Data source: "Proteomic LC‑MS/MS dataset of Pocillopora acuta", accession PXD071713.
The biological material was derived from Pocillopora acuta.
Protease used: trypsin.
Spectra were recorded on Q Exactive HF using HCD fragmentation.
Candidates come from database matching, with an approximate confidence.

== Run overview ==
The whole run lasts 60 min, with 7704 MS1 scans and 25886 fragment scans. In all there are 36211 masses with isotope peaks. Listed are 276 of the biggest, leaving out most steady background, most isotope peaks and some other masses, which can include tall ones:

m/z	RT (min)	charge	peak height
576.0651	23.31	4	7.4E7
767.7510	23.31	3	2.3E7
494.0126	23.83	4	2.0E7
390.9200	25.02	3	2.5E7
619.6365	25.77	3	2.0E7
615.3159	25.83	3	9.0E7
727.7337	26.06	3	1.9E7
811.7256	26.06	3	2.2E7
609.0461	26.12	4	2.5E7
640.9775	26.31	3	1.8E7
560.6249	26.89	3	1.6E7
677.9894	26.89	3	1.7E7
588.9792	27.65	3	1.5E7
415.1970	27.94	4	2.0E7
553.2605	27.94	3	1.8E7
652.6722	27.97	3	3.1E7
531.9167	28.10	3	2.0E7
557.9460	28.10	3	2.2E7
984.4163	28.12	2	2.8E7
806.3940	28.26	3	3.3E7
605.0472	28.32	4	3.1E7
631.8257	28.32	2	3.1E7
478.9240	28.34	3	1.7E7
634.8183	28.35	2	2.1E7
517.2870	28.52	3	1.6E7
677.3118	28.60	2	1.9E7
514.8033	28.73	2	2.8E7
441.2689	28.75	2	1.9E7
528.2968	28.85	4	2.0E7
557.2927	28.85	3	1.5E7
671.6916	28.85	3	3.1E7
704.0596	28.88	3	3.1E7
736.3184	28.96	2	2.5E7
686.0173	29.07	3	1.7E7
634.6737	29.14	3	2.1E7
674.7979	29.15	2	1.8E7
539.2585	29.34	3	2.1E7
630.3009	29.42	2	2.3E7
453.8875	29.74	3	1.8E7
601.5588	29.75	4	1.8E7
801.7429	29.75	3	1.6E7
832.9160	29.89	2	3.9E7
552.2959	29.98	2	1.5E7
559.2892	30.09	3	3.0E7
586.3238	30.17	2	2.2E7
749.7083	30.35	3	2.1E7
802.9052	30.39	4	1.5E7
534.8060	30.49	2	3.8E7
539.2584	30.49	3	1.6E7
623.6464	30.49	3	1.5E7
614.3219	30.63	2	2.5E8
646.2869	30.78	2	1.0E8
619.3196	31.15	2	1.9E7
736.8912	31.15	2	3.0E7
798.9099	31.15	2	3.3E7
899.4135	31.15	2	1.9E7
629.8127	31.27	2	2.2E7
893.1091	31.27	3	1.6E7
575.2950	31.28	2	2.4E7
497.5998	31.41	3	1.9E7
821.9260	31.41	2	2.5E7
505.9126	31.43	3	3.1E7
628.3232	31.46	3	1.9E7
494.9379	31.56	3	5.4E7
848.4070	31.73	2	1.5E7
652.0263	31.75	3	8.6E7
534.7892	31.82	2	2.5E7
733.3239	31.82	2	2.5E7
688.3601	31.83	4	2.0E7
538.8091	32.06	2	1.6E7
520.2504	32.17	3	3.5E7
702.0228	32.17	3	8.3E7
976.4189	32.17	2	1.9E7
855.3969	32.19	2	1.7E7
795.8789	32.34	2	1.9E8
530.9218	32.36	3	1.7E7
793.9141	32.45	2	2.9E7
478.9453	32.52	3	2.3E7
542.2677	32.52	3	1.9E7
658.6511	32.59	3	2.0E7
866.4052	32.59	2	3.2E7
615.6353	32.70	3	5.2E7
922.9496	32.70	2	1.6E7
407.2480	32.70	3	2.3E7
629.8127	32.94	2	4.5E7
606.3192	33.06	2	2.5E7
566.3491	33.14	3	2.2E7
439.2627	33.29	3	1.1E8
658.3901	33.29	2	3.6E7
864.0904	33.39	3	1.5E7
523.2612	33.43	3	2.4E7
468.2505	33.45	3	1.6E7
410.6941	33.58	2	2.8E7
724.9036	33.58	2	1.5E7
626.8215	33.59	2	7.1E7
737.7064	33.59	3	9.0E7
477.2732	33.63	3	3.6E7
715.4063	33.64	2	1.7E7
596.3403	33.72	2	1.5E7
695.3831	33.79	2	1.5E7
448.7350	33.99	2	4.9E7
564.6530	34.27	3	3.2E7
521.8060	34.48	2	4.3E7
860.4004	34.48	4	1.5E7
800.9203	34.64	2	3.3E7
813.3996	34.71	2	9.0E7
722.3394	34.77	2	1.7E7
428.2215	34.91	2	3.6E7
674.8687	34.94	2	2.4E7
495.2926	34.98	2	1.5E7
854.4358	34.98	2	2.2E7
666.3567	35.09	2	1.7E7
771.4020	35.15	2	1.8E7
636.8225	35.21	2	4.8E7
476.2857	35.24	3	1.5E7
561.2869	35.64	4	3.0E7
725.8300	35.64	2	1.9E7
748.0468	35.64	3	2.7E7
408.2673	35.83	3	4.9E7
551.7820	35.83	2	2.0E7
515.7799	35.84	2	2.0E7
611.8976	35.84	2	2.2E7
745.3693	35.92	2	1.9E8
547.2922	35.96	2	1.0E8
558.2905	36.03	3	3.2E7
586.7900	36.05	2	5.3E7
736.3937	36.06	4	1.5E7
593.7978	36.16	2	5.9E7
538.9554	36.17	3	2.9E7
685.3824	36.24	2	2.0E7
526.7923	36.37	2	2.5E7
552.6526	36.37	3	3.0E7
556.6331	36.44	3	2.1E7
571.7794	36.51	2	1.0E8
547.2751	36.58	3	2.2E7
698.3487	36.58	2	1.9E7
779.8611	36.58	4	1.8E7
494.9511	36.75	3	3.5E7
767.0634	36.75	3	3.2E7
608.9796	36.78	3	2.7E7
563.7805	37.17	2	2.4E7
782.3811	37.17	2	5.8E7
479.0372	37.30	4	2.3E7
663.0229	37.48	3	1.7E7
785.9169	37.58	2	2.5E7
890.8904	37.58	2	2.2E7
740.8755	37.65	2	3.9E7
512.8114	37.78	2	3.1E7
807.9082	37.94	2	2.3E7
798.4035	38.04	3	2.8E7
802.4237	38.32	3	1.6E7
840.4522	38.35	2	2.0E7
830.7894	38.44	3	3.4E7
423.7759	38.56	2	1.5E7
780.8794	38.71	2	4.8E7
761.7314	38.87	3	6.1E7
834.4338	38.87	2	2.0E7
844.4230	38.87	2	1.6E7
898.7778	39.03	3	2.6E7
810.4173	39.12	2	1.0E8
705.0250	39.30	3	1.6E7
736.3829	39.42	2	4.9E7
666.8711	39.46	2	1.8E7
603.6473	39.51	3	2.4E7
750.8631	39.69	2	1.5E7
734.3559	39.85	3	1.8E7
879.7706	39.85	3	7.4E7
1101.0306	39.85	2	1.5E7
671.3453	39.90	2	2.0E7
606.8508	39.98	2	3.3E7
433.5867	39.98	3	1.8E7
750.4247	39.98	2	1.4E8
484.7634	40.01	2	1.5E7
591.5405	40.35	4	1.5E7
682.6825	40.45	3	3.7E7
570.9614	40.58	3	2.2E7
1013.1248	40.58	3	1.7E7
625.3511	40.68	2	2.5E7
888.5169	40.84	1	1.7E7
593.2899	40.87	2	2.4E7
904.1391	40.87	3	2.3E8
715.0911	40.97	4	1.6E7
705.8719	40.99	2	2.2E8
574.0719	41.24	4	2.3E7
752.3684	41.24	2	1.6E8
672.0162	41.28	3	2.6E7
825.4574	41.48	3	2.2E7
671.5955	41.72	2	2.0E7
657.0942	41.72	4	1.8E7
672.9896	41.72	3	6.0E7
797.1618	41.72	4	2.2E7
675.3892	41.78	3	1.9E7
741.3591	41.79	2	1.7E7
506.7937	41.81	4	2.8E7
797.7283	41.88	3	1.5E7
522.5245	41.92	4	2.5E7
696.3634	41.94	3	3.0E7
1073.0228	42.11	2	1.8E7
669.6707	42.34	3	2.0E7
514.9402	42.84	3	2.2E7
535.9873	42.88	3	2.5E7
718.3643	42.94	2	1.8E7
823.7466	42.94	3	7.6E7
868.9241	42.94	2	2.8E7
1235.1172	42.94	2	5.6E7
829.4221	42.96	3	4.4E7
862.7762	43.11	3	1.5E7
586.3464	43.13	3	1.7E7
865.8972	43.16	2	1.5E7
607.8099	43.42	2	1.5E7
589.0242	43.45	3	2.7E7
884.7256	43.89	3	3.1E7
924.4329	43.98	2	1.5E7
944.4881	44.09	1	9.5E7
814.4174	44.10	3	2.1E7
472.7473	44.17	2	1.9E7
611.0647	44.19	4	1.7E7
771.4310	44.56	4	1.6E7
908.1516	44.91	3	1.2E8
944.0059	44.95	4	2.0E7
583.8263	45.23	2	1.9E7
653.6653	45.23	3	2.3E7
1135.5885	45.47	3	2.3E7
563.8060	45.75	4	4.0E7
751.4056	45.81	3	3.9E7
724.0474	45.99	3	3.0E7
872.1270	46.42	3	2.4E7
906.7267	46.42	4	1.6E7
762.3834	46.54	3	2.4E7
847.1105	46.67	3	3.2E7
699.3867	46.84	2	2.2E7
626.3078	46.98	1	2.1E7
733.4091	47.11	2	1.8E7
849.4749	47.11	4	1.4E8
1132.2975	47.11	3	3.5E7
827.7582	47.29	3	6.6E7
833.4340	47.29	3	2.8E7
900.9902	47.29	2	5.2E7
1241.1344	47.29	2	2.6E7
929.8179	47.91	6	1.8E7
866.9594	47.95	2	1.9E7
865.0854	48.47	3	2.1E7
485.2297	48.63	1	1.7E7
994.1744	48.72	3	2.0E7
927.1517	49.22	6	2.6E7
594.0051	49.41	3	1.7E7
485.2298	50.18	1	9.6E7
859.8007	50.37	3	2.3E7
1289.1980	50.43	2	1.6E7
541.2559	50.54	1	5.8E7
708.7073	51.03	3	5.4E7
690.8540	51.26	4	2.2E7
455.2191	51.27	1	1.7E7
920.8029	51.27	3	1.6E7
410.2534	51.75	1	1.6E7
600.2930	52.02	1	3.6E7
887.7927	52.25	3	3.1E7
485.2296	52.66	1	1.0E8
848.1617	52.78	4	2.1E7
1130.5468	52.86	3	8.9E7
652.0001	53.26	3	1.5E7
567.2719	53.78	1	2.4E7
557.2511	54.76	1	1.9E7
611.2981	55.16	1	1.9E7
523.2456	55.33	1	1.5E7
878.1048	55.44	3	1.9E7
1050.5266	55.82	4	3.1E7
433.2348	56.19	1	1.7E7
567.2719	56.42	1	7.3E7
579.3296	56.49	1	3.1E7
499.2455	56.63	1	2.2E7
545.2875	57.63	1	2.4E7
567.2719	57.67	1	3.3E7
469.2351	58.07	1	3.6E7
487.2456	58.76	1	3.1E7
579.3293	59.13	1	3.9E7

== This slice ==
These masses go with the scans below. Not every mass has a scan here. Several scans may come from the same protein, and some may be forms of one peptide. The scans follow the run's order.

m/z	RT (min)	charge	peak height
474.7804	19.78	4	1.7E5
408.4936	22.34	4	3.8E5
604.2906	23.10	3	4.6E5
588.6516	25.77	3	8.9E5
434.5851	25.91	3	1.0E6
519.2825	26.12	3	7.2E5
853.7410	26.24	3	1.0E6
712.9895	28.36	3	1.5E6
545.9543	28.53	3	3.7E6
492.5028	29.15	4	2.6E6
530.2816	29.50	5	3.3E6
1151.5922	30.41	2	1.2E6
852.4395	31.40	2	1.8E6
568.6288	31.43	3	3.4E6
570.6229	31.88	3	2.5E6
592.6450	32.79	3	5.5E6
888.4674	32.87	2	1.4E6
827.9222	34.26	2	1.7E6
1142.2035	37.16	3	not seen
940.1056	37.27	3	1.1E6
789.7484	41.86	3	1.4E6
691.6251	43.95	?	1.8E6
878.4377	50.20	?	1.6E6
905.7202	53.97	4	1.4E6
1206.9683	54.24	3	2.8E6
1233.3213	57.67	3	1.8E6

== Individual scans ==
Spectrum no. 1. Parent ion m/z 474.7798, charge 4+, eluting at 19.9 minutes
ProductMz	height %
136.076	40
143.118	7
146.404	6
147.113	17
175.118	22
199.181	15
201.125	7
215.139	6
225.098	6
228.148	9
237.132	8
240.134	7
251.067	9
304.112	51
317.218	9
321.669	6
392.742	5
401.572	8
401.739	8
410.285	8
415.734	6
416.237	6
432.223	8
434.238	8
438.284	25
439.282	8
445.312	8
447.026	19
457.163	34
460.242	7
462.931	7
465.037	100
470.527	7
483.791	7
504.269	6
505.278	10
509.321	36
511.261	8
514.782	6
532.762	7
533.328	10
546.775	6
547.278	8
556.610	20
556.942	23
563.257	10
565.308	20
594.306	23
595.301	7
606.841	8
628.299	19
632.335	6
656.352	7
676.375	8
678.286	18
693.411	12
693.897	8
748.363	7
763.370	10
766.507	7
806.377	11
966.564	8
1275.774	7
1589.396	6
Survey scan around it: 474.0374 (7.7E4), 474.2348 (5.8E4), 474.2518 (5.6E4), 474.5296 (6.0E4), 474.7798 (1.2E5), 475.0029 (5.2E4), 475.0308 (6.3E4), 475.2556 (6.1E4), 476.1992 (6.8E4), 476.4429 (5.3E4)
Best match: RAPIAPSHVAELAHKGIK at M+1
Probability correct: 99%
Fragment ions:
ion	m/z
b5	509.321
b4	438.284
b11^2	565.308
y1	147.113
b7	693.411
y10^2	533.328
y3	317.218
b2	228.148
y4	445.312
y11^3	401.572
b7-NH3	676.375
y13^2	693.897
y9	966.564
a4	410.285
y13^3	462.931
y7	766.507
y9^2	483.791
b8^2 iso1	416.237
b8^2	415.734

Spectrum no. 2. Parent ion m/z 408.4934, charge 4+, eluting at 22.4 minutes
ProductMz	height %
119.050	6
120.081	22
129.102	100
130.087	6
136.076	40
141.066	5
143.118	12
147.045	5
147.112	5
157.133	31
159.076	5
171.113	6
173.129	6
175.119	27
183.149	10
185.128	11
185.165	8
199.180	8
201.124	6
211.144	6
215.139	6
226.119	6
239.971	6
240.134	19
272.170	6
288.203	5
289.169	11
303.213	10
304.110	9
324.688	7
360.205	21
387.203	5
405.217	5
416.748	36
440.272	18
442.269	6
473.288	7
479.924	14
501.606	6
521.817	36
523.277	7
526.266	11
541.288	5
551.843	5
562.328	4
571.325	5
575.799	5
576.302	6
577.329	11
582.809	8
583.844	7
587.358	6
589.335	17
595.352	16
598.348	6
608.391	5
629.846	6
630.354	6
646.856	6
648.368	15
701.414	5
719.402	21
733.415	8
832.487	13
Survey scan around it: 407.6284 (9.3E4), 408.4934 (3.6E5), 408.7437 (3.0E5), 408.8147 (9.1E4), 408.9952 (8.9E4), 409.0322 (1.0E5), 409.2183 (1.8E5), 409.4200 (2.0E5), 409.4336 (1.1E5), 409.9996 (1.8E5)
Best match: ALEKFPLLAAHHKR
Probability correct: 99%
Fragment ions:
ion	m/z
y7^2	416.748
y9^2	521.817
a2	157.133
y1	175.119
imm(F)	120.081
y6	719.402
y6^2	360.205
y3	440.272
b5	589.335
y10^2	595.352
y5	648.368
y7	832.487
y4	577.329
y4^2	289.169
b2	185.128
internal-PL-CO	183.149
y2	303.213
y8^2	473.288
y5^2	324.688
internal-PL	211.144
b4	442.269
b5-H2O	571.325

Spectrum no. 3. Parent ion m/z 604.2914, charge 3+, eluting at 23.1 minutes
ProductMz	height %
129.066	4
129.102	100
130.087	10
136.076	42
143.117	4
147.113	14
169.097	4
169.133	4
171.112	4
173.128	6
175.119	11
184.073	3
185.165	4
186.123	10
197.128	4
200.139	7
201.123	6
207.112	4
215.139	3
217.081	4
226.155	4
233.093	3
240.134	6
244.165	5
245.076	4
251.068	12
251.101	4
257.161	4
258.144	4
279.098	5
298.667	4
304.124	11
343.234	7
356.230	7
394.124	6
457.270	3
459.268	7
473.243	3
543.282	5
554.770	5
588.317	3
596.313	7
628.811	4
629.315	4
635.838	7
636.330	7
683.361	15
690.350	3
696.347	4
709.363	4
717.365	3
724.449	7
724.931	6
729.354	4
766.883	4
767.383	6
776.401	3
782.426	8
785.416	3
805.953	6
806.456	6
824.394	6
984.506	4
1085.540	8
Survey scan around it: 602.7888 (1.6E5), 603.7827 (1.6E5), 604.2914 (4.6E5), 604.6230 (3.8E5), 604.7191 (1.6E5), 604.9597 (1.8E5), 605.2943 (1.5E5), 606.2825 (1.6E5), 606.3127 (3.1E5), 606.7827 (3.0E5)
Best match: YDDFGKTCVVSHNGLR
Probability correct: 90%
Fragment ions:
ion	m/z
imm(Y)	136.076
y6	683.361
y1	175.119
y7	782.426
y10	1085.540
y4	459.268
y12^2	635.838
y14^2 iso1	767.383
y15^2	824.394
b3	394.124
y10^2	543.282
b2	279.098
y5^2	298.667
a2	251.101
y14^2	766.883
y13^2	709.363
y9	984.506

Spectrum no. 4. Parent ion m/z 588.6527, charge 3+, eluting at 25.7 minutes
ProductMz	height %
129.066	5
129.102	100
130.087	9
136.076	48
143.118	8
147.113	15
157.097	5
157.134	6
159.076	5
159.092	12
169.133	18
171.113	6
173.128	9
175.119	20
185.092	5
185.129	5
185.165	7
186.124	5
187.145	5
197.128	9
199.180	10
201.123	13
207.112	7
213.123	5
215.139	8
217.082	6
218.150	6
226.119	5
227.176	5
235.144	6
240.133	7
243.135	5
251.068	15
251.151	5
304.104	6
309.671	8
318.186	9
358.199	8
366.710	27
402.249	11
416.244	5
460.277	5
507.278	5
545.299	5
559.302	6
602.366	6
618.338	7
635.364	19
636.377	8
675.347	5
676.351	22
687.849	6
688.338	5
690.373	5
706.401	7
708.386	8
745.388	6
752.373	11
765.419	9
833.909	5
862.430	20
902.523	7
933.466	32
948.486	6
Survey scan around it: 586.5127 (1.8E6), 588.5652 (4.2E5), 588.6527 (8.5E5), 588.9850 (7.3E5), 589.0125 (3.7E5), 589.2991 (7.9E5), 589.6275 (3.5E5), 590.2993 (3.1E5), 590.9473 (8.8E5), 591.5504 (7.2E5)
Best match: KIHGAQPVAWSEELAK
Probability correct: 99%
Fragment ions:
ion	m/z
y1-H2O	129.102
y8	933.466
b7^2	366.710
y6	676.351
y7	862.430
b6	635.364
y1	147.113
y2-NH3	201.123
imm(W)	159.092
y1-NH3	130.087
b6^2	318.186
b6-NH3^2	309.671
b7-NH3^2	358.199
b9	902.523
b6-NH3	618.338
y2	218.150
b8^2	416.244
y4	460.277

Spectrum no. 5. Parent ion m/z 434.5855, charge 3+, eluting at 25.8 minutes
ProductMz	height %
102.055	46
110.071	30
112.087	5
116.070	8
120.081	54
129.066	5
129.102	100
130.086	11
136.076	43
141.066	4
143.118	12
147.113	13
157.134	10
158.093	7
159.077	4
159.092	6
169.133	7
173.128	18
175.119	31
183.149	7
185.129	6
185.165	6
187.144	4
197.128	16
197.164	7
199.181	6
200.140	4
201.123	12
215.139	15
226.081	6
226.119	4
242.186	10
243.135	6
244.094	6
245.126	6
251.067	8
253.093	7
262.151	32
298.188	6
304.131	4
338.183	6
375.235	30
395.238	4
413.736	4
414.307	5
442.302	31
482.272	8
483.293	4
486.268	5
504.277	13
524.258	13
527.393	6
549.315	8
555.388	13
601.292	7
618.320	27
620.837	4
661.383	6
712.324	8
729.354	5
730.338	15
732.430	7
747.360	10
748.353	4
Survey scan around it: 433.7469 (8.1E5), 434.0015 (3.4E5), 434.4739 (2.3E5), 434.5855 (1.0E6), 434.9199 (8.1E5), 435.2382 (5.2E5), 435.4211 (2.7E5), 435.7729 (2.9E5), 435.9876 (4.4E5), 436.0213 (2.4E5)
Best match: KLTVIENELSR
Probability correct: 99%
Fragment ions:
ion	m/z
imm(E)	102.055
y2	262.151
b4	442.302
y1	175.119
y3	375.235
y5	618.320
y6-NH3	730.338
b5	555.388
y4	504.277
b2	242.186
y6	747.360
y5-NH3	601.292
y1-NH3	158.093
a5	527.393
y2-NH3	245.126
a4	414.307
y4-H2O	486.268
y6-H2O	729.354
imm(R-NH3)	112.087

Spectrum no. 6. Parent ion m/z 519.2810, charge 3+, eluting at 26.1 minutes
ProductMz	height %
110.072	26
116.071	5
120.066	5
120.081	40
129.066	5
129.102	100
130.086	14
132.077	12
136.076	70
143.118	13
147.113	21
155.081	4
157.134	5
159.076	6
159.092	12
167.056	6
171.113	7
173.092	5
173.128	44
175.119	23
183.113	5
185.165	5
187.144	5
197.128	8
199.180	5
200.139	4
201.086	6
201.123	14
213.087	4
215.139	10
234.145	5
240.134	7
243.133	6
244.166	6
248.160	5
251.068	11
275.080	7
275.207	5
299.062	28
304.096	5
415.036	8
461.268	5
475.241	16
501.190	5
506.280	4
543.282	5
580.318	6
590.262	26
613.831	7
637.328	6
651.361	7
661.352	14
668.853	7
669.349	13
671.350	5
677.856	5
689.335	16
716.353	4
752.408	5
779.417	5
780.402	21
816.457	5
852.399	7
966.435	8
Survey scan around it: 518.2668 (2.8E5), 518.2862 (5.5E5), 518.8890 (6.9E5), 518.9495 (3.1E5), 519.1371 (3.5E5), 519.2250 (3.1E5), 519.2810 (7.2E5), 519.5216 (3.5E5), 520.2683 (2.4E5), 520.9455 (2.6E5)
Best match: TVQSGAFKVNFQTK at M+1
Probability correct: 90%
Fragment ions:
ion	m/z
y1-H2O	129.102
a2	173.128
imm(F)	120.081
y1	147.113
b2	201.123
y1-NH3	130.086
y12-NH3^2	669.349
y11^2	613.831
y12-H2O^2	668.853
y5	637.328
y2	248.160
b2-H2O	183.113
y2-NH3^2	116.071
y12^2	677.856
y8^2	506.280

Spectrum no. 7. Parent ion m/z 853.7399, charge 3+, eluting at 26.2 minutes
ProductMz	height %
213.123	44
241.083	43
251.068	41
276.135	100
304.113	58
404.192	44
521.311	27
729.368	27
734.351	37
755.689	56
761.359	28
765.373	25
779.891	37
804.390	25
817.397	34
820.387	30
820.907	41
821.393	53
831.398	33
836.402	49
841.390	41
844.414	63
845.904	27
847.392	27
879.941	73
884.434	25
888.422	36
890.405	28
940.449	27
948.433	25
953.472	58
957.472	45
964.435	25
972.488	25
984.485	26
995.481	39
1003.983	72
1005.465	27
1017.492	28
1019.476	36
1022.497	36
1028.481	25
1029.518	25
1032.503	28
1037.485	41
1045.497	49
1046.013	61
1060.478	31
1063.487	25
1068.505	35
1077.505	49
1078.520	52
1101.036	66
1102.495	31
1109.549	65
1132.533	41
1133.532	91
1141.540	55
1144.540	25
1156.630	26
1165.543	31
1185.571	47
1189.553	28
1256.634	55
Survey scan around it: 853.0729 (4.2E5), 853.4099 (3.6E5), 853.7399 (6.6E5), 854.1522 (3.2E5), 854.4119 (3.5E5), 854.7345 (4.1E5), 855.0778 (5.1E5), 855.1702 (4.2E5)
Best match: FQQM[Oxidation]TFAESSKAYTERDFQVK at M+2
Probability correct: 99%
Fragment ions:
ion	m/z
b2	276.135
y15^2	879.941
y17^2	1003.983
y14^2	844.414
internal-ESS	304.113
y16^2	953.472
y19^2	1141.540
y10	1256.634
y18^2	1077.505
y9	1185.571
b3	404.192
y19-H2O^2	1132.533
y17-NH3^2	995.481
y13^2	779.891
y18-H2O^2	1068.505
y19^3	761.359
y4	521.311
precursor-NH3^3	847.392

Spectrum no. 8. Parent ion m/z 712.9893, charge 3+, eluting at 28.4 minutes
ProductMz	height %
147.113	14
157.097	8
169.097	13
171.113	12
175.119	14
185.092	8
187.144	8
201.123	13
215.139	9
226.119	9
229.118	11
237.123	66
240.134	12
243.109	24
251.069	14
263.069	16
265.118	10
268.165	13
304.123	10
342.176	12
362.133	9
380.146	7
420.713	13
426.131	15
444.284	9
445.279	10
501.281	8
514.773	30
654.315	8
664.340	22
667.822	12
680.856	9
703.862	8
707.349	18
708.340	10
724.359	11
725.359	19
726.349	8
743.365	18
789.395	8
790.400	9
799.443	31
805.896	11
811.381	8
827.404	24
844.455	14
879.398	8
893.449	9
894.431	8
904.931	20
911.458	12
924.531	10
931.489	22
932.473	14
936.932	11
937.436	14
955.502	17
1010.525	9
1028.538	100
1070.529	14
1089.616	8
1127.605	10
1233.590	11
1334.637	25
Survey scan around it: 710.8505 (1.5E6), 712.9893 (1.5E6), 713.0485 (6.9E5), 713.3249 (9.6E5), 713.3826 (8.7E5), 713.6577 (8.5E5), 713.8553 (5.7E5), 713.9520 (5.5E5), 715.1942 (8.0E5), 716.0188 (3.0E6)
Best match: TYDM[Oxidation]YITYDKYYQTPR
Probability correct: 99%
Fragment ions:
ion	m/z
a2	237.123
y10	1334.637
y6	827.404
y5	664.340
y14-CH4SO^2	904.931
y7	955.502
internal-YDM[Oxidation]	426.131
y14^2 iso1	937.436
y1	175.119
y8	1070.529
y10^2	667.822
y14^2	936.932
y11^2	724.359
y12^2	805.896
y9	1233.590
b2	265.118
b3-H2O	362.133
y4	501.281
b3	380.146

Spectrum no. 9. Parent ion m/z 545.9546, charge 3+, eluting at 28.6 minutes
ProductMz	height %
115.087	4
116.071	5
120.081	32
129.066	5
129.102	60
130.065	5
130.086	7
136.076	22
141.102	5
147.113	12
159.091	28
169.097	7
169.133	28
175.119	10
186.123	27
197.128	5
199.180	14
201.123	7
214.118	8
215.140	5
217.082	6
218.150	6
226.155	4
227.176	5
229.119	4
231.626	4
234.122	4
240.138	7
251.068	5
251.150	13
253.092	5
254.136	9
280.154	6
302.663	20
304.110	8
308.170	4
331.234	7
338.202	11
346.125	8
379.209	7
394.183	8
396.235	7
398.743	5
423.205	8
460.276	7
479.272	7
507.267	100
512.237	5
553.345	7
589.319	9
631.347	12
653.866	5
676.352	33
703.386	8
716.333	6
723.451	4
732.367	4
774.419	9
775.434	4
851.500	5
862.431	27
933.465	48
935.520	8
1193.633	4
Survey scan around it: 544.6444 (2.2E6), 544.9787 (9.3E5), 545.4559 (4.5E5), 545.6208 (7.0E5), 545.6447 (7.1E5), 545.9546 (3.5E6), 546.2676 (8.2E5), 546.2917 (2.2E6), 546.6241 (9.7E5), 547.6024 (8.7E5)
Compared with scan 4, this peptide measures about 128.09 Da lighter. The peaks in common include scan 4's y1, y2, y4, y6, y7 and y8. Shifted by that mass, divided by the ion's charge: that scan's b6 to 507.267 (b5 here), b6^2 to 254.136 (b5^2 here), b7^2 to 302.663 (b6^2 here), b9 to 774.419 (b8 here).
Best match: IHGAQPVAWSEELAK
Probability correct: 99%
Fragment ions:
ion	m/z
b5	507.267
y1-H2O	129.102
y8	933.465
y6	676.352
internal-PV-CO	169.133
imm(W)	159.091
y7	862.431
b6^2	302.663
b2	251.150
y1	147.113
y5	589.319
b8	774.419
b5^2	254.136
y7-NH3^2	423.205
b7	703.386
internal-HGAQ	394.183
internal-SEE	346.125
b4	379.209
y3	331.234
a5	479.272
y2-NH3	201.123
y1-NH3	130.086
y4	460.276
y2	218.150
internal-SE	217.082
internal-PV	197.128
internal-GA	129.066
b3	308.170

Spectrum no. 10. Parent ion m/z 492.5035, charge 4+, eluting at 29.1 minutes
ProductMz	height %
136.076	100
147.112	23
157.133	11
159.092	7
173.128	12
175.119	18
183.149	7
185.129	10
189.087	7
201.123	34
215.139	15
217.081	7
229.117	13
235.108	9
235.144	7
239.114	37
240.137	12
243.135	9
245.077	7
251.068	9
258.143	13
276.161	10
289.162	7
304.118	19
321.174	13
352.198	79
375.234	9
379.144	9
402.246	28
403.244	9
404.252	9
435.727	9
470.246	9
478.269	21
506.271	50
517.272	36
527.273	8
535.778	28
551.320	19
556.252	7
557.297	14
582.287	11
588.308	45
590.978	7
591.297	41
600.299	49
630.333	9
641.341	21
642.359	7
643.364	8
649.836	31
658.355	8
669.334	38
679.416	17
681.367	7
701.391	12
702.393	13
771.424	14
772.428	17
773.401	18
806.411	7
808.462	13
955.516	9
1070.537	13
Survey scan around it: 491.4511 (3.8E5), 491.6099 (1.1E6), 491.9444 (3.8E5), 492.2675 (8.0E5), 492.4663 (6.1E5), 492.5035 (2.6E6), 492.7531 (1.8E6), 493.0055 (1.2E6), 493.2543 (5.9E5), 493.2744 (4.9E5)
Best match: THLPGYVEDFEKFKEK
Probability correct: 99%
Fragment ions:
ion	m/z
imm(Y)	136.076
b3	352.198
b5	506.271
y9^2	600.299
y9-H2O^2	591.297
b6	669.334
b2	239.114
internal-VE-CO	201.123
y10^2	649.836
y8^2	535.778
y1	147.112
y7^2	478.269
a6	641.341
y4	551.320
y5	679.416
y6	808.462
y2-H2O	258.143
y8	1070.537
internal-VE	229.117
y2	276.161
y7	955.516
y3	404.252
y8-NH3^2	527.273
internal-ED	245.077
internal-ED-CO	217.081
Looks chimeric with: LAKLESELADINR, charge 3, m/z 491.27; its peaks: y1 175.119, b2 185.129, y2 289.162, y3 402.246, y4 517.272, y5 588.308, y6 701.391, b7 771.424

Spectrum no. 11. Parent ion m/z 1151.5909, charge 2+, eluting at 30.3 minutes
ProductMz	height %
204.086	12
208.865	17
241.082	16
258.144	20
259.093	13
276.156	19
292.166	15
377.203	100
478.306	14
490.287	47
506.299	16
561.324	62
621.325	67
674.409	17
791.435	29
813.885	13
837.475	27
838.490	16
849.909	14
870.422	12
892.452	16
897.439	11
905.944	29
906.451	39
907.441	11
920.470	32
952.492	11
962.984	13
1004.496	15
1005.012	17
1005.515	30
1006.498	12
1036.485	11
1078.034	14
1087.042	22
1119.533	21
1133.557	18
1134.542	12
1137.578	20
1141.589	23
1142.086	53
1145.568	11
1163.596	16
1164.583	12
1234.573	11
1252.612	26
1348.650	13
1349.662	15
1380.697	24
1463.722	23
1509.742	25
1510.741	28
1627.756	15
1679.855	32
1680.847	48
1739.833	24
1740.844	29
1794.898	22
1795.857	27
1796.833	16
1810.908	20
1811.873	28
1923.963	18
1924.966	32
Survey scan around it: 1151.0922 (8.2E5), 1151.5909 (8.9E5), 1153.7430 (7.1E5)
Best match: no confident match

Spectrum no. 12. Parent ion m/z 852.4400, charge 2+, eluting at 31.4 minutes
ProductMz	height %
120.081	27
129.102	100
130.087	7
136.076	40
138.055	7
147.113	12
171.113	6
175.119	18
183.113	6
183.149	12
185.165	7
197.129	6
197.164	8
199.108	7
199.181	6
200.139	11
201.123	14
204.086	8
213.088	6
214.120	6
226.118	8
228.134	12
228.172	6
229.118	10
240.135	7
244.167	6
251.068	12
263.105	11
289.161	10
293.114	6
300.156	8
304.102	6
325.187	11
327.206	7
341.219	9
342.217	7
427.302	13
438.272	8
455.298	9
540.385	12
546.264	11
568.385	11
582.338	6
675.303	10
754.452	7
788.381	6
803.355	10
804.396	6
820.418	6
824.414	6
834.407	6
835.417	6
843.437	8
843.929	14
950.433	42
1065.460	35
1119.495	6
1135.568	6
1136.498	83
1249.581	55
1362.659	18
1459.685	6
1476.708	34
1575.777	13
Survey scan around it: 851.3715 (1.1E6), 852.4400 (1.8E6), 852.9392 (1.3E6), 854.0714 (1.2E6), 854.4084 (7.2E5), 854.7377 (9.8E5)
Best match: KVNLLADFQEQENR
Probability correct: 90%
Alternatives: KVNILADFQEQENR, 10%
Fragment ions (top candidate):
ion	m/z
y9	1136.498
y10	1249.581
y7	950.433
y8	1065.460
y12	1476.708
imm(F)	120.081
y11	1362.659
y1	175.119
precursor-NH3^2	843.929
a4	427.302
y13	1575.777
internal-NL	228.134
a5	540.385
internal-NL-CO	200.139
b3-NH3	325.187
b5	568.385
y4	546.264
internal-DF	263.105
y5	675.303
y2	289.161
y6	803.355
b4	455.298
internal-NLL	341.219
precursor-H2O^2	843.437
internal-LAD	300.156
b4-NH3	438.272
b3	342.217
internal-VNL	327.206
b7	754.452
b2	228.172
internal-VN	214.120
y12-NH3	1459.685
y13^2	788.381

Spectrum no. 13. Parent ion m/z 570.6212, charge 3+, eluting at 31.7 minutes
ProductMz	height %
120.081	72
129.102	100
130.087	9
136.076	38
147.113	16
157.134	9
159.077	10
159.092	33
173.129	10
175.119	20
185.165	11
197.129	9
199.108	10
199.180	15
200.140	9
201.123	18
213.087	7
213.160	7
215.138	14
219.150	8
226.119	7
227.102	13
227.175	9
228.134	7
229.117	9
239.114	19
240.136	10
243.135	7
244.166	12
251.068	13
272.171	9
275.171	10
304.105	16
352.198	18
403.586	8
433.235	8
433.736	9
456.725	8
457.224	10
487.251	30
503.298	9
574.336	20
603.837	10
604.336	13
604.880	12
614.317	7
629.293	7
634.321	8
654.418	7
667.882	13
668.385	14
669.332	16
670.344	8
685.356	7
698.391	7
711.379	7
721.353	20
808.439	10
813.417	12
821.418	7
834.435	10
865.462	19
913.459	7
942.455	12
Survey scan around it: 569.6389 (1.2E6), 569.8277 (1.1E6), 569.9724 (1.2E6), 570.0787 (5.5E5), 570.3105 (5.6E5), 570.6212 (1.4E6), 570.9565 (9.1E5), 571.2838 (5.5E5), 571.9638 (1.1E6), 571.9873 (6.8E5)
Against scan 10, the neutral mass is about 257.14 Da lighter. Shared peaks include that scan's b2, b3, b6 and y1.
Best match: THLPGYVEDFEKFK
Probability correct: 99%
Fragment ions:
ion	m/z
y1-H2O	129.102
imm(F)	120.081
imm(Y)	136.076
b2	239.114
b3	352.198
y1	147.113
b6	669.332
y7	942.455
y6	813.417
y1-NH3	130.087
y5	698.391

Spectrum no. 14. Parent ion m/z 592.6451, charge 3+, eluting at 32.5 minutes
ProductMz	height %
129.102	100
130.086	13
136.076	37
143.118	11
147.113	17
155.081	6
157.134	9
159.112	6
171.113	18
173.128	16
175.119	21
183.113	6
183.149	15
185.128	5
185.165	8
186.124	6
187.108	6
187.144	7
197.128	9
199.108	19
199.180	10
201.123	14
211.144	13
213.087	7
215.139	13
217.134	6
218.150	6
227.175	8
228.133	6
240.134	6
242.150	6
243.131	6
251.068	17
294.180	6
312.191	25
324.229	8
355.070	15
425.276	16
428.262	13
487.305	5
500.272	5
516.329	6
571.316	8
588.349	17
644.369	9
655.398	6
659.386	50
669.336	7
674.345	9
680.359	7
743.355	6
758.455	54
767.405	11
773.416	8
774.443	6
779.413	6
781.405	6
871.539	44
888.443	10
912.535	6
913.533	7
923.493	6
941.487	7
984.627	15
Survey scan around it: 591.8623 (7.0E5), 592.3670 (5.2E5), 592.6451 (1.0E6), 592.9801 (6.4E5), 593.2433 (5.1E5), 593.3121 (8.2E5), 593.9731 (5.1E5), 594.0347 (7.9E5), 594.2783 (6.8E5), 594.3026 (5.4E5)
Best match: [Acetyl]-SLKEIM[Oxidation]KDVNDNLAK
Probability correct: 90%
Fragment ions:
ion	m/z
y1-H2O	129.102
y1	147.113
y2-NH3	201.123
a2	215.139
y1-NH3	130.086
y13^2	767.405
y8	888.443
y6	674.345
y7	773.416
precursor-CH4SO^3	571.316
y2	218.150
b2	243.131
b4	500.272

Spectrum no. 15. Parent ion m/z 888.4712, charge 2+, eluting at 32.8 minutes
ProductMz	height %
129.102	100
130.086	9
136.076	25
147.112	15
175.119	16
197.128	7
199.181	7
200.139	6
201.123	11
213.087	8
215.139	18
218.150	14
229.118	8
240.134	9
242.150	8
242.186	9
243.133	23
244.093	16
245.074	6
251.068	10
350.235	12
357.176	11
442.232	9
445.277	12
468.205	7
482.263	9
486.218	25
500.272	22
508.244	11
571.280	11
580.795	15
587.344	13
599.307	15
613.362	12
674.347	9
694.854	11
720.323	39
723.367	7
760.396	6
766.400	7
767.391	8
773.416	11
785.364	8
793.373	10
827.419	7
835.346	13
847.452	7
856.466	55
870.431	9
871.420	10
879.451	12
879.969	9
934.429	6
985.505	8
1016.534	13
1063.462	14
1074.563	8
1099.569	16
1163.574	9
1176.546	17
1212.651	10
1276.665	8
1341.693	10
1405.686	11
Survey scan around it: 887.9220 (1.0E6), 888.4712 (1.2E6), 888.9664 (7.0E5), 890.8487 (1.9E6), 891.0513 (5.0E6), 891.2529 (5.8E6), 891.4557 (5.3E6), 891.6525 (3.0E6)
Same neutral mass as scan 14, in a different charge state and at about the same time. The peaks in common include that scan's b2, b4, y1, y2, y6, y7 and y13^2.
Best match: [Acetyl]-SLKEIM[Oxidation]KDVNDNLAK
Probability correct: 90%
Fragment ions:
ion	m/z
y1-H2O	129.102
precursor-CH4SO^2	856.466
b2	243.133
b4	500.272
a2	215.139
y10-CH4SO	1099.569
y1	147.112
y2	218.150
y9	1016.534
y4	445.277
precursor-H2O^2	879.451
b5	613.362
y7	773.416
y12	1405.686
y12-NH3^2	694.854
y2-NH3	201.123
y12-CH4SO	1341.693
y8-NH3	871.420
y11-CH4SO	1212.651
y6	674.347
y8-H2O	870.431
y1-NH3	130.086
b4-H2O	482.263
y10	1163.574
y13^2	767.391
y11	1276.665
b8-H2O	985.505
y2-H2O	200.139
b6	760.396

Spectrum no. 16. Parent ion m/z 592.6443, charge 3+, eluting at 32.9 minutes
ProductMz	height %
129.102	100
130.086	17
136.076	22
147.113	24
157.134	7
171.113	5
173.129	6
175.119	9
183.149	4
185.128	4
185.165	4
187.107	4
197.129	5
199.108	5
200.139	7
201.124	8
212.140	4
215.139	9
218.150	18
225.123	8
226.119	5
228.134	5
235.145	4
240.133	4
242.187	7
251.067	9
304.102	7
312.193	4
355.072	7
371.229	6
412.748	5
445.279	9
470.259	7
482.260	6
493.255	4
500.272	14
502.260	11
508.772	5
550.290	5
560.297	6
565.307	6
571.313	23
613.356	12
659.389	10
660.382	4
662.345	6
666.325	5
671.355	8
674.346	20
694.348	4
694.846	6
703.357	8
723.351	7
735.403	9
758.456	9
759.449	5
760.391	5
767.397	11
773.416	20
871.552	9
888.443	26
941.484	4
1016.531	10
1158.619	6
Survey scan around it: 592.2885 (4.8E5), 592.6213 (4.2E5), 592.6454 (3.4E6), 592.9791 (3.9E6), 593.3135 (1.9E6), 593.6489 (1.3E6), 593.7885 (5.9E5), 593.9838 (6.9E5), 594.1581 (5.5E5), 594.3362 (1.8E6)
The same precursor as scan 14 and at about the same time. The peaks in common include scan 14's b4, y1, y2, y6, y7, y8 and y13^2.
Best match: [Acetyl]-SLKEIM[Oxidation]KDVNDNLAK
Probability correct: 99%
Fragment ions:
ion	m/z
y1-H2O	129.102
y8	888.443
y1	147.113
precursor-CH4SO^3	571.313
y6	674.346
y7	773.416
y2	218.150
y1-NH3	130.086
b4	500.272
b5	613.356
b8^2	502.260
y13^2	767.397
y9	1016.531
y4	445.279
a2	215.139
y13-CH4SO^2	735.403
y12-CH4SO^2	671.355
y12^2	703.357
y2-NH3	201.124
b2-H2O	225.123
internal-LK	242.187
y2-H2O	200.139
b12^2	723.351
internal-LA-CO	157.134
b3	371.229
y12-NH3^2	694.846
b4-H2O	482.260
y9^2	508.772
b6	760.391
b11^2	666.325
internal-NL	228.134
b8-H2O^2	493.255
y12-H2O^2	694.348
internal-LA	185.128

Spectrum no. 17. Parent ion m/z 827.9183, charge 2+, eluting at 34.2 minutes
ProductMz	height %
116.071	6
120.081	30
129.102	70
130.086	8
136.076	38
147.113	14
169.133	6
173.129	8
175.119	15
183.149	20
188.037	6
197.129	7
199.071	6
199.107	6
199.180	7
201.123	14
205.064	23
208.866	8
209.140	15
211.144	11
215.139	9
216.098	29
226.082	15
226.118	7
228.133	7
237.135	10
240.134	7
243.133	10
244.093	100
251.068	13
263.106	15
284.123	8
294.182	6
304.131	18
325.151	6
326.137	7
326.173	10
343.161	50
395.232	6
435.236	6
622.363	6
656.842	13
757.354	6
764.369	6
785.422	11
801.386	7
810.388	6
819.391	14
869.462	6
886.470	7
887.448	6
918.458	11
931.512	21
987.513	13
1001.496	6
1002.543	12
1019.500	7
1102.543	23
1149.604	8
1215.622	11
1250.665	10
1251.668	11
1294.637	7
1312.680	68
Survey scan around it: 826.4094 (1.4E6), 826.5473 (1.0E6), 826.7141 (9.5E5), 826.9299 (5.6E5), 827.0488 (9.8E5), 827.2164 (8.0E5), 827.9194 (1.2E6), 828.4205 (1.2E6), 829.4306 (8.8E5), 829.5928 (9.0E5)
Best match: NEVPLDTTYQVTFK
Probability correct: 99%
Fragment ions:
ion	m/z
b2	244.093
y1-H2O	129.102
y11	1312.680
b3	343.161
imm(Y)	136.076
imm(F)	120.081
a2	216.098
y9	1102.543
internal-PL-CO	183.149
b2-H2O	226.082
internal-VT	201.123
y1	147.113
y8	987.513
y11^2	656.842
internal-PL	211.144
y6	785.422
y10	1215.622
internal-EVP	326.173
internal-VT-CO	173.129
y1-NH3	130.086
y7	886.470
b3-NH3	326.137
internal-VP	197.129
internal-QV	228.133
b3-H2O	325.151
internal-VP-CO	169.133
y3	395.232
y2	294.182
y5	622.363

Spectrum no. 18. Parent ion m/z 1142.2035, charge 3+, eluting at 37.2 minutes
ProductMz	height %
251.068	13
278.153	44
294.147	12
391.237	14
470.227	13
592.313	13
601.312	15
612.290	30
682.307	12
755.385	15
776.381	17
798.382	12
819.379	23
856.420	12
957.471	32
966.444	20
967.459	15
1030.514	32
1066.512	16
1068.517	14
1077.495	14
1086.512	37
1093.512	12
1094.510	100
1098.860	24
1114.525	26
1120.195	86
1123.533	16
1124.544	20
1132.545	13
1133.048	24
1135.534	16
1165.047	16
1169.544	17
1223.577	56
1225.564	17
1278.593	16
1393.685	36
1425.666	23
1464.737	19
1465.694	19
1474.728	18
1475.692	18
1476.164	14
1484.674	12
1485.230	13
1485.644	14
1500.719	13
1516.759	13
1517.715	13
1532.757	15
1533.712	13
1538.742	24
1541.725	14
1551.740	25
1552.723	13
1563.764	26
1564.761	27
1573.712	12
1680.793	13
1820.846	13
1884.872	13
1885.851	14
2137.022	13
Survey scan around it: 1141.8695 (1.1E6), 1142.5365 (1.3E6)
Best match: FRAPEAMFQPSFFGMESAGIHETTYNSIMK
Probability correct: 40%
Fragment ions:
ion	m/z
y10	1223.577
y2	278.153
y9	1086.512
y12	1393.685
y8	957.471
y10^2	612.290
y14	1551.740
b13-H2O	1538.742
y13	1464.737
y14^2	776.381
b22-H2O^2	1225.564
y21-H2O^2	1165.047
b5	601.312
y6	755.385
y3	391.237
y9-H2O	1068.517
y8-H2O^2	470.227
y15	1680.793
y5	592.313
y7	856.420
b14-H2O^2	798.382

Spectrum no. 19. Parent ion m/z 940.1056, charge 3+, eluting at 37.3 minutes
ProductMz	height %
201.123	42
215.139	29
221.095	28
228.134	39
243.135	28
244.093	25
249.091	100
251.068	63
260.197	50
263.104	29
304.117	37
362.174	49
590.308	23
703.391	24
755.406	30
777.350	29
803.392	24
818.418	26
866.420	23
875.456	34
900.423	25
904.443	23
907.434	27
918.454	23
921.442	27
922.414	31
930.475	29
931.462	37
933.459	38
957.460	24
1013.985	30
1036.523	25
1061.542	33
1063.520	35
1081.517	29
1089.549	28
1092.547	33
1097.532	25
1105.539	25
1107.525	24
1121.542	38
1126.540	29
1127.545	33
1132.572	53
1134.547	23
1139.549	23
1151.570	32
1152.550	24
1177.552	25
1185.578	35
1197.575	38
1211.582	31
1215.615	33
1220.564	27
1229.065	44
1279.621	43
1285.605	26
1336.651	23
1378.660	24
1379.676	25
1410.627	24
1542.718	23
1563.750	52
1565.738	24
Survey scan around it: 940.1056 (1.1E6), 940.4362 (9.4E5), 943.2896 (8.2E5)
Best match: M[Oxidation]TLSEDVNLEEYVM[Oxidation]AKDDLSGADIK
Probability correct: 99%
Fragment ions:
ion	m/z
b2	249.091
y11	1132.572
y2	260.197
b3	362.174
y22^2	1229.065
y12	1279.621
y9	933.459
y19^2	1063.520
y21^2	1185.578
y12-CH4SO	1215.615
y10	1061.542
y18^2	1013.985
a2	221.095
y22-NH3^2	1220.564
y23^2	1285.605
y8	818.418
internal-GAD	244.093
y16^2	900.423
y7	703.391
y6	590.308

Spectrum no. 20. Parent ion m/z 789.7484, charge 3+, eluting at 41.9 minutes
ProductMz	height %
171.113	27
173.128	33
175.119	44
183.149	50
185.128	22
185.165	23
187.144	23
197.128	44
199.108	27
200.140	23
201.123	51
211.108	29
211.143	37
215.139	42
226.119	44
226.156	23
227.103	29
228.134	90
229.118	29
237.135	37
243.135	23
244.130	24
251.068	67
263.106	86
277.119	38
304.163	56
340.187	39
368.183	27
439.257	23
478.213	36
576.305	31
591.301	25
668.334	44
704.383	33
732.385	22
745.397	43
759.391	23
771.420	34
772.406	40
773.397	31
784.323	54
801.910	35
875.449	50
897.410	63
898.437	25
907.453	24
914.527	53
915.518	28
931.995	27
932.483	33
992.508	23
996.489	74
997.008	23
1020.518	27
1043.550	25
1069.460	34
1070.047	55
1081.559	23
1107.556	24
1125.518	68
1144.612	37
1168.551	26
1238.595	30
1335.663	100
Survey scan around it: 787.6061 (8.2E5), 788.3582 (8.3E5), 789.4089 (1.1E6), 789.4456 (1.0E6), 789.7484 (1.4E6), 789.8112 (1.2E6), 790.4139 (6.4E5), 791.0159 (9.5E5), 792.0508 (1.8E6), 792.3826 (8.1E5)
Best match: VQFELFGDTGKTEPILLSEDK at M+1
Probability correct: 99%
Fragment ions:
ion	m/z
b2	228.134
y19^2	1070.047
y8	914.527
y16^2	875.449
internal-EPI	340.187
y10	1144.612
y4	478.213
y15^2	801.910
y6	704.383
y14^2	773.397
b2-NH3	211.108
y17^2	931.995
y5	591.301
y9	1043.550
y2-H2O	244.130
a2	200.140

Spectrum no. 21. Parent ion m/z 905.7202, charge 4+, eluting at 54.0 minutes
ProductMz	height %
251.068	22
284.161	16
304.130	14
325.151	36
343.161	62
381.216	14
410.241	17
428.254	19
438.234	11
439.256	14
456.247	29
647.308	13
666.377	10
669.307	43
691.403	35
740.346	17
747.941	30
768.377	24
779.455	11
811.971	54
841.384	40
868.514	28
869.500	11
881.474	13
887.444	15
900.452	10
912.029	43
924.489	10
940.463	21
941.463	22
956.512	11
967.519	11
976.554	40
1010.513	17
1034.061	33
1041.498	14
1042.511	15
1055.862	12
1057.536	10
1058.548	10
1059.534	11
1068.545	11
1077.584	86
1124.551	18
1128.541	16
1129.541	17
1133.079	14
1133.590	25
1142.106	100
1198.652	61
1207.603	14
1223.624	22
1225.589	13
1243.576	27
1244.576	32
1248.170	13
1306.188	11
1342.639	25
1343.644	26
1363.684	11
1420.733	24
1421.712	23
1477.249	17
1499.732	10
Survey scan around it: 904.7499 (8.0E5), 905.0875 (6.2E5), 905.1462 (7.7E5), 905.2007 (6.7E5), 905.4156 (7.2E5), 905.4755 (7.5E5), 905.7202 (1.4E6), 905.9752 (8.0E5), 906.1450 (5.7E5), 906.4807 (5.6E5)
Best match: EVNIPILDDDVIESDESIQLSLQLLGPSRPSAR at M+1
Probability correct: 90%
Fragment ions:
ion	m/z
y21^2	1142.106
y20^2	1077.584
b3	343.161
y22^2	1198.652
y15^2	811.971
internal-PILDDD	669.307
y17^2	912.029
y18^2	976.554
b3-H2O	325.151
y13^2	691.403
y19^2	1034.061
y14^2	747.941
b4	456.247
y16^2	868.514
y21-NH3^2	1133.590
y26^2	1420.733
b11	1223.624
a4	428.254
b10	1124.551
y27^2	1477.249
y21-H2O^2	1133.079
internal-PILD	439.256
y23^2	1248.170
b7	779.455
b4-H2O	438.234
b6	666.377

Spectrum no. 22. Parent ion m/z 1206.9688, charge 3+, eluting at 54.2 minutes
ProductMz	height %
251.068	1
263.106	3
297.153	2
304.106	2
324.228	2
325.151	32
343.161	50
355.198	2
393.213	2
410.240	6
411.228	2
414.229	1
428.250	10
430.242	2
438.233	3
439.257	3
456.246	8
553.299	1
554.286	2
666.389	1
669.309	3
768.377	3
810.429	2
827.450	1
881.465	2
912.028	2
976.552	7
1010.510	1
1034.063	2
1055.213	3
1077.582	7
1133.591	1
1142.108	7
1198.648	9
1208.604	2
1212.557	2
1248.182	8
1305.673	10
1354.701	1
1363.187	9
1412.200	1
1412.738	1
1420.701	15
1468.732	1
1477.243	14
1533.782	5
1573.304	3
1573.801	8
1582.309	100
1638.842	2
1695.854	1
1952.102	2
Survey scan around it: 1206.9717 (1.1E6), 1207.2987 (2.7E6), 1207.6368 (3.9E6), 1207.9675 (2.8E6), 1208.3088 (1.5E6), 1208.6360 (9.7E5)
Best match: EVNIPILDDDVIESDESIQLSLQLLGPSRPSAR
Probability correct: 99%
Fragment ions:
ion	m/z
y29^2	1582.309
b3	343.161
b3-H2O	325.151
y26^2	1420.701
y27^2	1477.243
y24^2	1305.673
a4	428.250
y25^2	1363.187
y22^2	1198.648
y23^2	1248.182
y29-NH3^2	1573.801
b4	456.246
y18^2	976.552
y20^2	1077.582
y21^2	1142.108
y28^2	1533.782
y29-H2O^2	1573.304
internal-PILD	439.257
internal-PILDDD	669.309
b4-H2O	438.233
y18	1952.102
internal-LGPS	355.198
y4	430.242
internal-PILDD	554.286
internal-IPI	324.228
y17^2	912.028
y19^2	1034.063
y8-NH3	810.429
y30^2	1638.842
b5	553.299
y8^2	414.229
y26-NH3^2	1412.200
y21-NH3^2	1133.591
y27-NH3^2	1468.732
y25-NH3^2	1354.701
y8	827.450
b6	666.389

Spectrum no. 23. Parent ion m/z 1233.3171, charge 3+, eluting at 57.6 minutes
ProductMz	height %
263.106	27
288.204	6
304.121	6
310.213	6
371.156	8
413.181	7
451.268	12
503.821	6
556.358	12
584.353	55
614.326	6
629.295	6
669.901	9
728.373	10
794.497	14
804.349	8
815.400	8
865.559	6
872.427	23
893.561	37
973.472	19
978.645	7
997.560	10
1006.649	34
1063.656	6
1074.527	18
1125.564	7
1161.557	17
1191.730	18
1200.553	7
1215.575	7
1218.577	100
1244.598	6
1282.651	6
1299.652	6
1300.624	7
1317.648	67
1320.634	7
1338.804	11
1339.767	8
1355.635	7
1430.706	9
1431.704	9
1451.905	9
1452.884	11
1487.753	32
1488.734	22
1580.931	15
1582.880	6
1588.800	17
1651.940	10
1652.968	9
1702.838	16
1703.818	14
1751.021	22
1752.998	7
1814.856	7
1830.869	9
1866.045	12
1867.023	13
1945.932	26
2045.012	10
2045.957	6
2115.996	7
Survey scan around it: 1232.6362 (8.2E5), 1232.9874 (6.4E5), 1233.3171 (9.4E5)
Best match: RIQSVPLVIGQFLEAVDQNTGIVGSTTGSNYYIR at M+2
Probability correct: 95%
Fragment ions:
ion	m/z
y11	1218.577
y12	1317.648
b5	584.353
b8	893.561
b9	1006.649
y14	1487.753
y18	1945.932
y7	872.427
b16	1751.021
y8	973.472
y9	1074.527
b11	1191.730
y15	1588.800
y10	1161.557
y16	1702.838
b14	1580.931
b7	794.497
b17	1866.045
a5	556.358
y3	451.268
b12	1338.804
y19	2045.012
b15	1651.940
y5	728.373
b18^2	997.560
b12^2	669.901
y17	1830.869
y13 iso1	1431.704
y13	1430.706
y6	815.400
y12-NH3	1300.624
y20	2115.996
a9	978.645
y11-H2O	1200.553
y4	614.326
b10	1063.656
internal-VPL	310.213
a8	865.559
y23-NH3^2	1244.598
y2	288.204
b9^2	503.821
y12-H2O	1299.652

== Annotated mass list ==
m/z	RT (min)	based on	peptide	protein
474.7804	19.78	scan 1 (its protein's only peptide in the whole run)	RAPIAPSHVAELAHKGIK at M+1	Uncharacterized protein (A0A3M6UVF6) (rests on one peptide)
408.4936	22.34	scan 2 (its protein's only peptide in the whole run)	ALEKFPLLAAHHKR	Glutathione transferase (A0A3M6TM82) (rests on one peptide)
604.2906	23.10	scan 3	YDDFGKTCVVSHNGLR	Peptidase S1 domain-containing protein (A0AAU9WR14)
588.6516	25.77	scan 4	KIHGAQPVAWSEELAK	Peptidase S1 domain-containing protein (A0AAU9WR14)
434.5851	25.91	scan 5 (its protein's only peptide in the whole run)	KLTVIENELSR	Tropomyosin (A0AAU9Y468) (rests on one peptide)
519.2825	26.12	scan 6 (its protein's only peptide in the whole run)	TVQSGAFKVNFQTK at M+1	LolA-like domain-containing protein (A0A3M6V2C9) (rests on one peptide)
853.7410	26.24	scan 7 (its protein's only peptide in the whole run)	FQQM[Oxidation]TFAESSKAYTERDFQVK at M+2	MACPF domain-containing protein (A0AAU9WRJ1) (rests on one peptide)
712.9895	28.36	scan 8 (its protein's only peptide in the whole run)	TYDM[Oxidation]YITYDKYYQTPR	Ubiquitin-like-conjugating enzyme ATG3 (A0A3M6UAJ0) (rests on one peptide)
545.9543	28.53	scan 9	IHGAQPVAWSEELAK	Peptidase S1 domain-containing protein (A0AAU9WR14)
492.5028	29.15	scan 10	THLPGYVEDFEKFKEK	Peroxiredoxin-5 (A0A3M6UXS5)
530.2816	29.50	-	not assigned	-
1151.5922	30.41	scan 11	not assigned	-
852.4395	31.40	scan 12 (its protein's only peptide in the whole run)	KVNLLADFQEQENR	MACPF domain-containing protein (A0AAU9WRJ1) (rests on one peptide)
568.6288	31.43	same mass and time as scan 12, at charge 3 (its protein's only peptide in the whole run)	KVNLLADFQEQENR	MACPF domain-containing protein (A0AAU9WRJ1) (rests on one peptide)
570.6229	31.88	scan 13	THLPGYVEDFEKFK	Peroxiredoxin-5 (A0A3M6UXS5)
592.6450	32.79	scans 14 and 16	[Acetyl]-SLKEIM[Oxidation]KDVNDNLAK	EF-hand domain-containing protein (A0A3M6U901)
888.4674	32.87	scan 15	[Acetyl]-SLKEIM[Oxidation]KDVNDNLAK	EF-hand domain-containing protein (A0A3M6U901)
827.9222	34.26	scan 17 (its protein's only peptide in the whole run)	NEVPLDTTYQVTFK	PLAT domain-containing protein (A0A3M6TDQ9) (rests on one peptide)
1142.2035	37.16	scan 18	FRAPEAMFQPSFFGMESAGIHETTYNSIMK (only a guess)	-
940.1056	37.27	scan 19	M[Oxidation]TLSEDVNLEEYVM[Oxidation]AKDDLSGADIK	AAA+ ATPase domain-containing protein (A0A3M6U683)
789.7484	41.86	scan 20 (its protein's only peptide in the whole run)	VQFELFGDTGKTEPILLSEDK at M+1	PLAT domain-containing protein (A0A3M6TDQ9) (rests on one peptide)
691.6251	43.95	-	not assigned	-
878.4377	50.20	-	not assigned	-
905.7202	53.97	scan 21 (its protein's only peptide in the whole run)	EVNIPILDDDVIESDESIQLSLQLLGPSRPSAR at M+1	Calx-beta domain-containing protein (A0A3M6V0J2) (rests on one peptide)
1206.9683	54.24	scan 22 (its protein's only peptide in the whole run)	EVNIPILDDDVIESDESIQLSLQLLGPSRPSAR	Calx-beta domain-containing protein (A0A3M6V0J2) (rests on one peptide)
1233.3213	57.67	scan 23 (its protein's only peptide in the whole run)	RIQSVPLVIGQFLEAVDQNTGIVGSTTGSNYYIR at M+2	26S proteasome regulatory subunit 6B (A0A3M6TNI0) (rests on one peptide)

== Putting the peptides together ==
- Scans 3, 4 and 9: 3 peptides of Peptidase S1 domain-containing protein (PMEA_00009776, A0AAU9WR14, Pocillopora meandrina). These scans cover residues 456-487 of its 893 residues.
- Scans 7 and 12: 2 peptides of MACPF domain-containing protein (PMEA_00009786, A0AAU9WRJ1, Pocillopora meandrina). These scans cover residues 37-50 and 196-216 of its 463 residues.
- Scans 10 and 13: 2 peptides of Peroxiredoxin-5 (pdam_00020644, A0A3M6UXS5, Pocillopora damicornis). These scans cover residues 76-91 of its 315 residues.
- Scans 17 and 20: 2 peptides of PLAT domain-containing protein (pdam_00015588, A0A3M6TDQ9, Pocillopora damicornis). These scans cover residues 1393-1406 and 1419-1439 of its 2621 residues.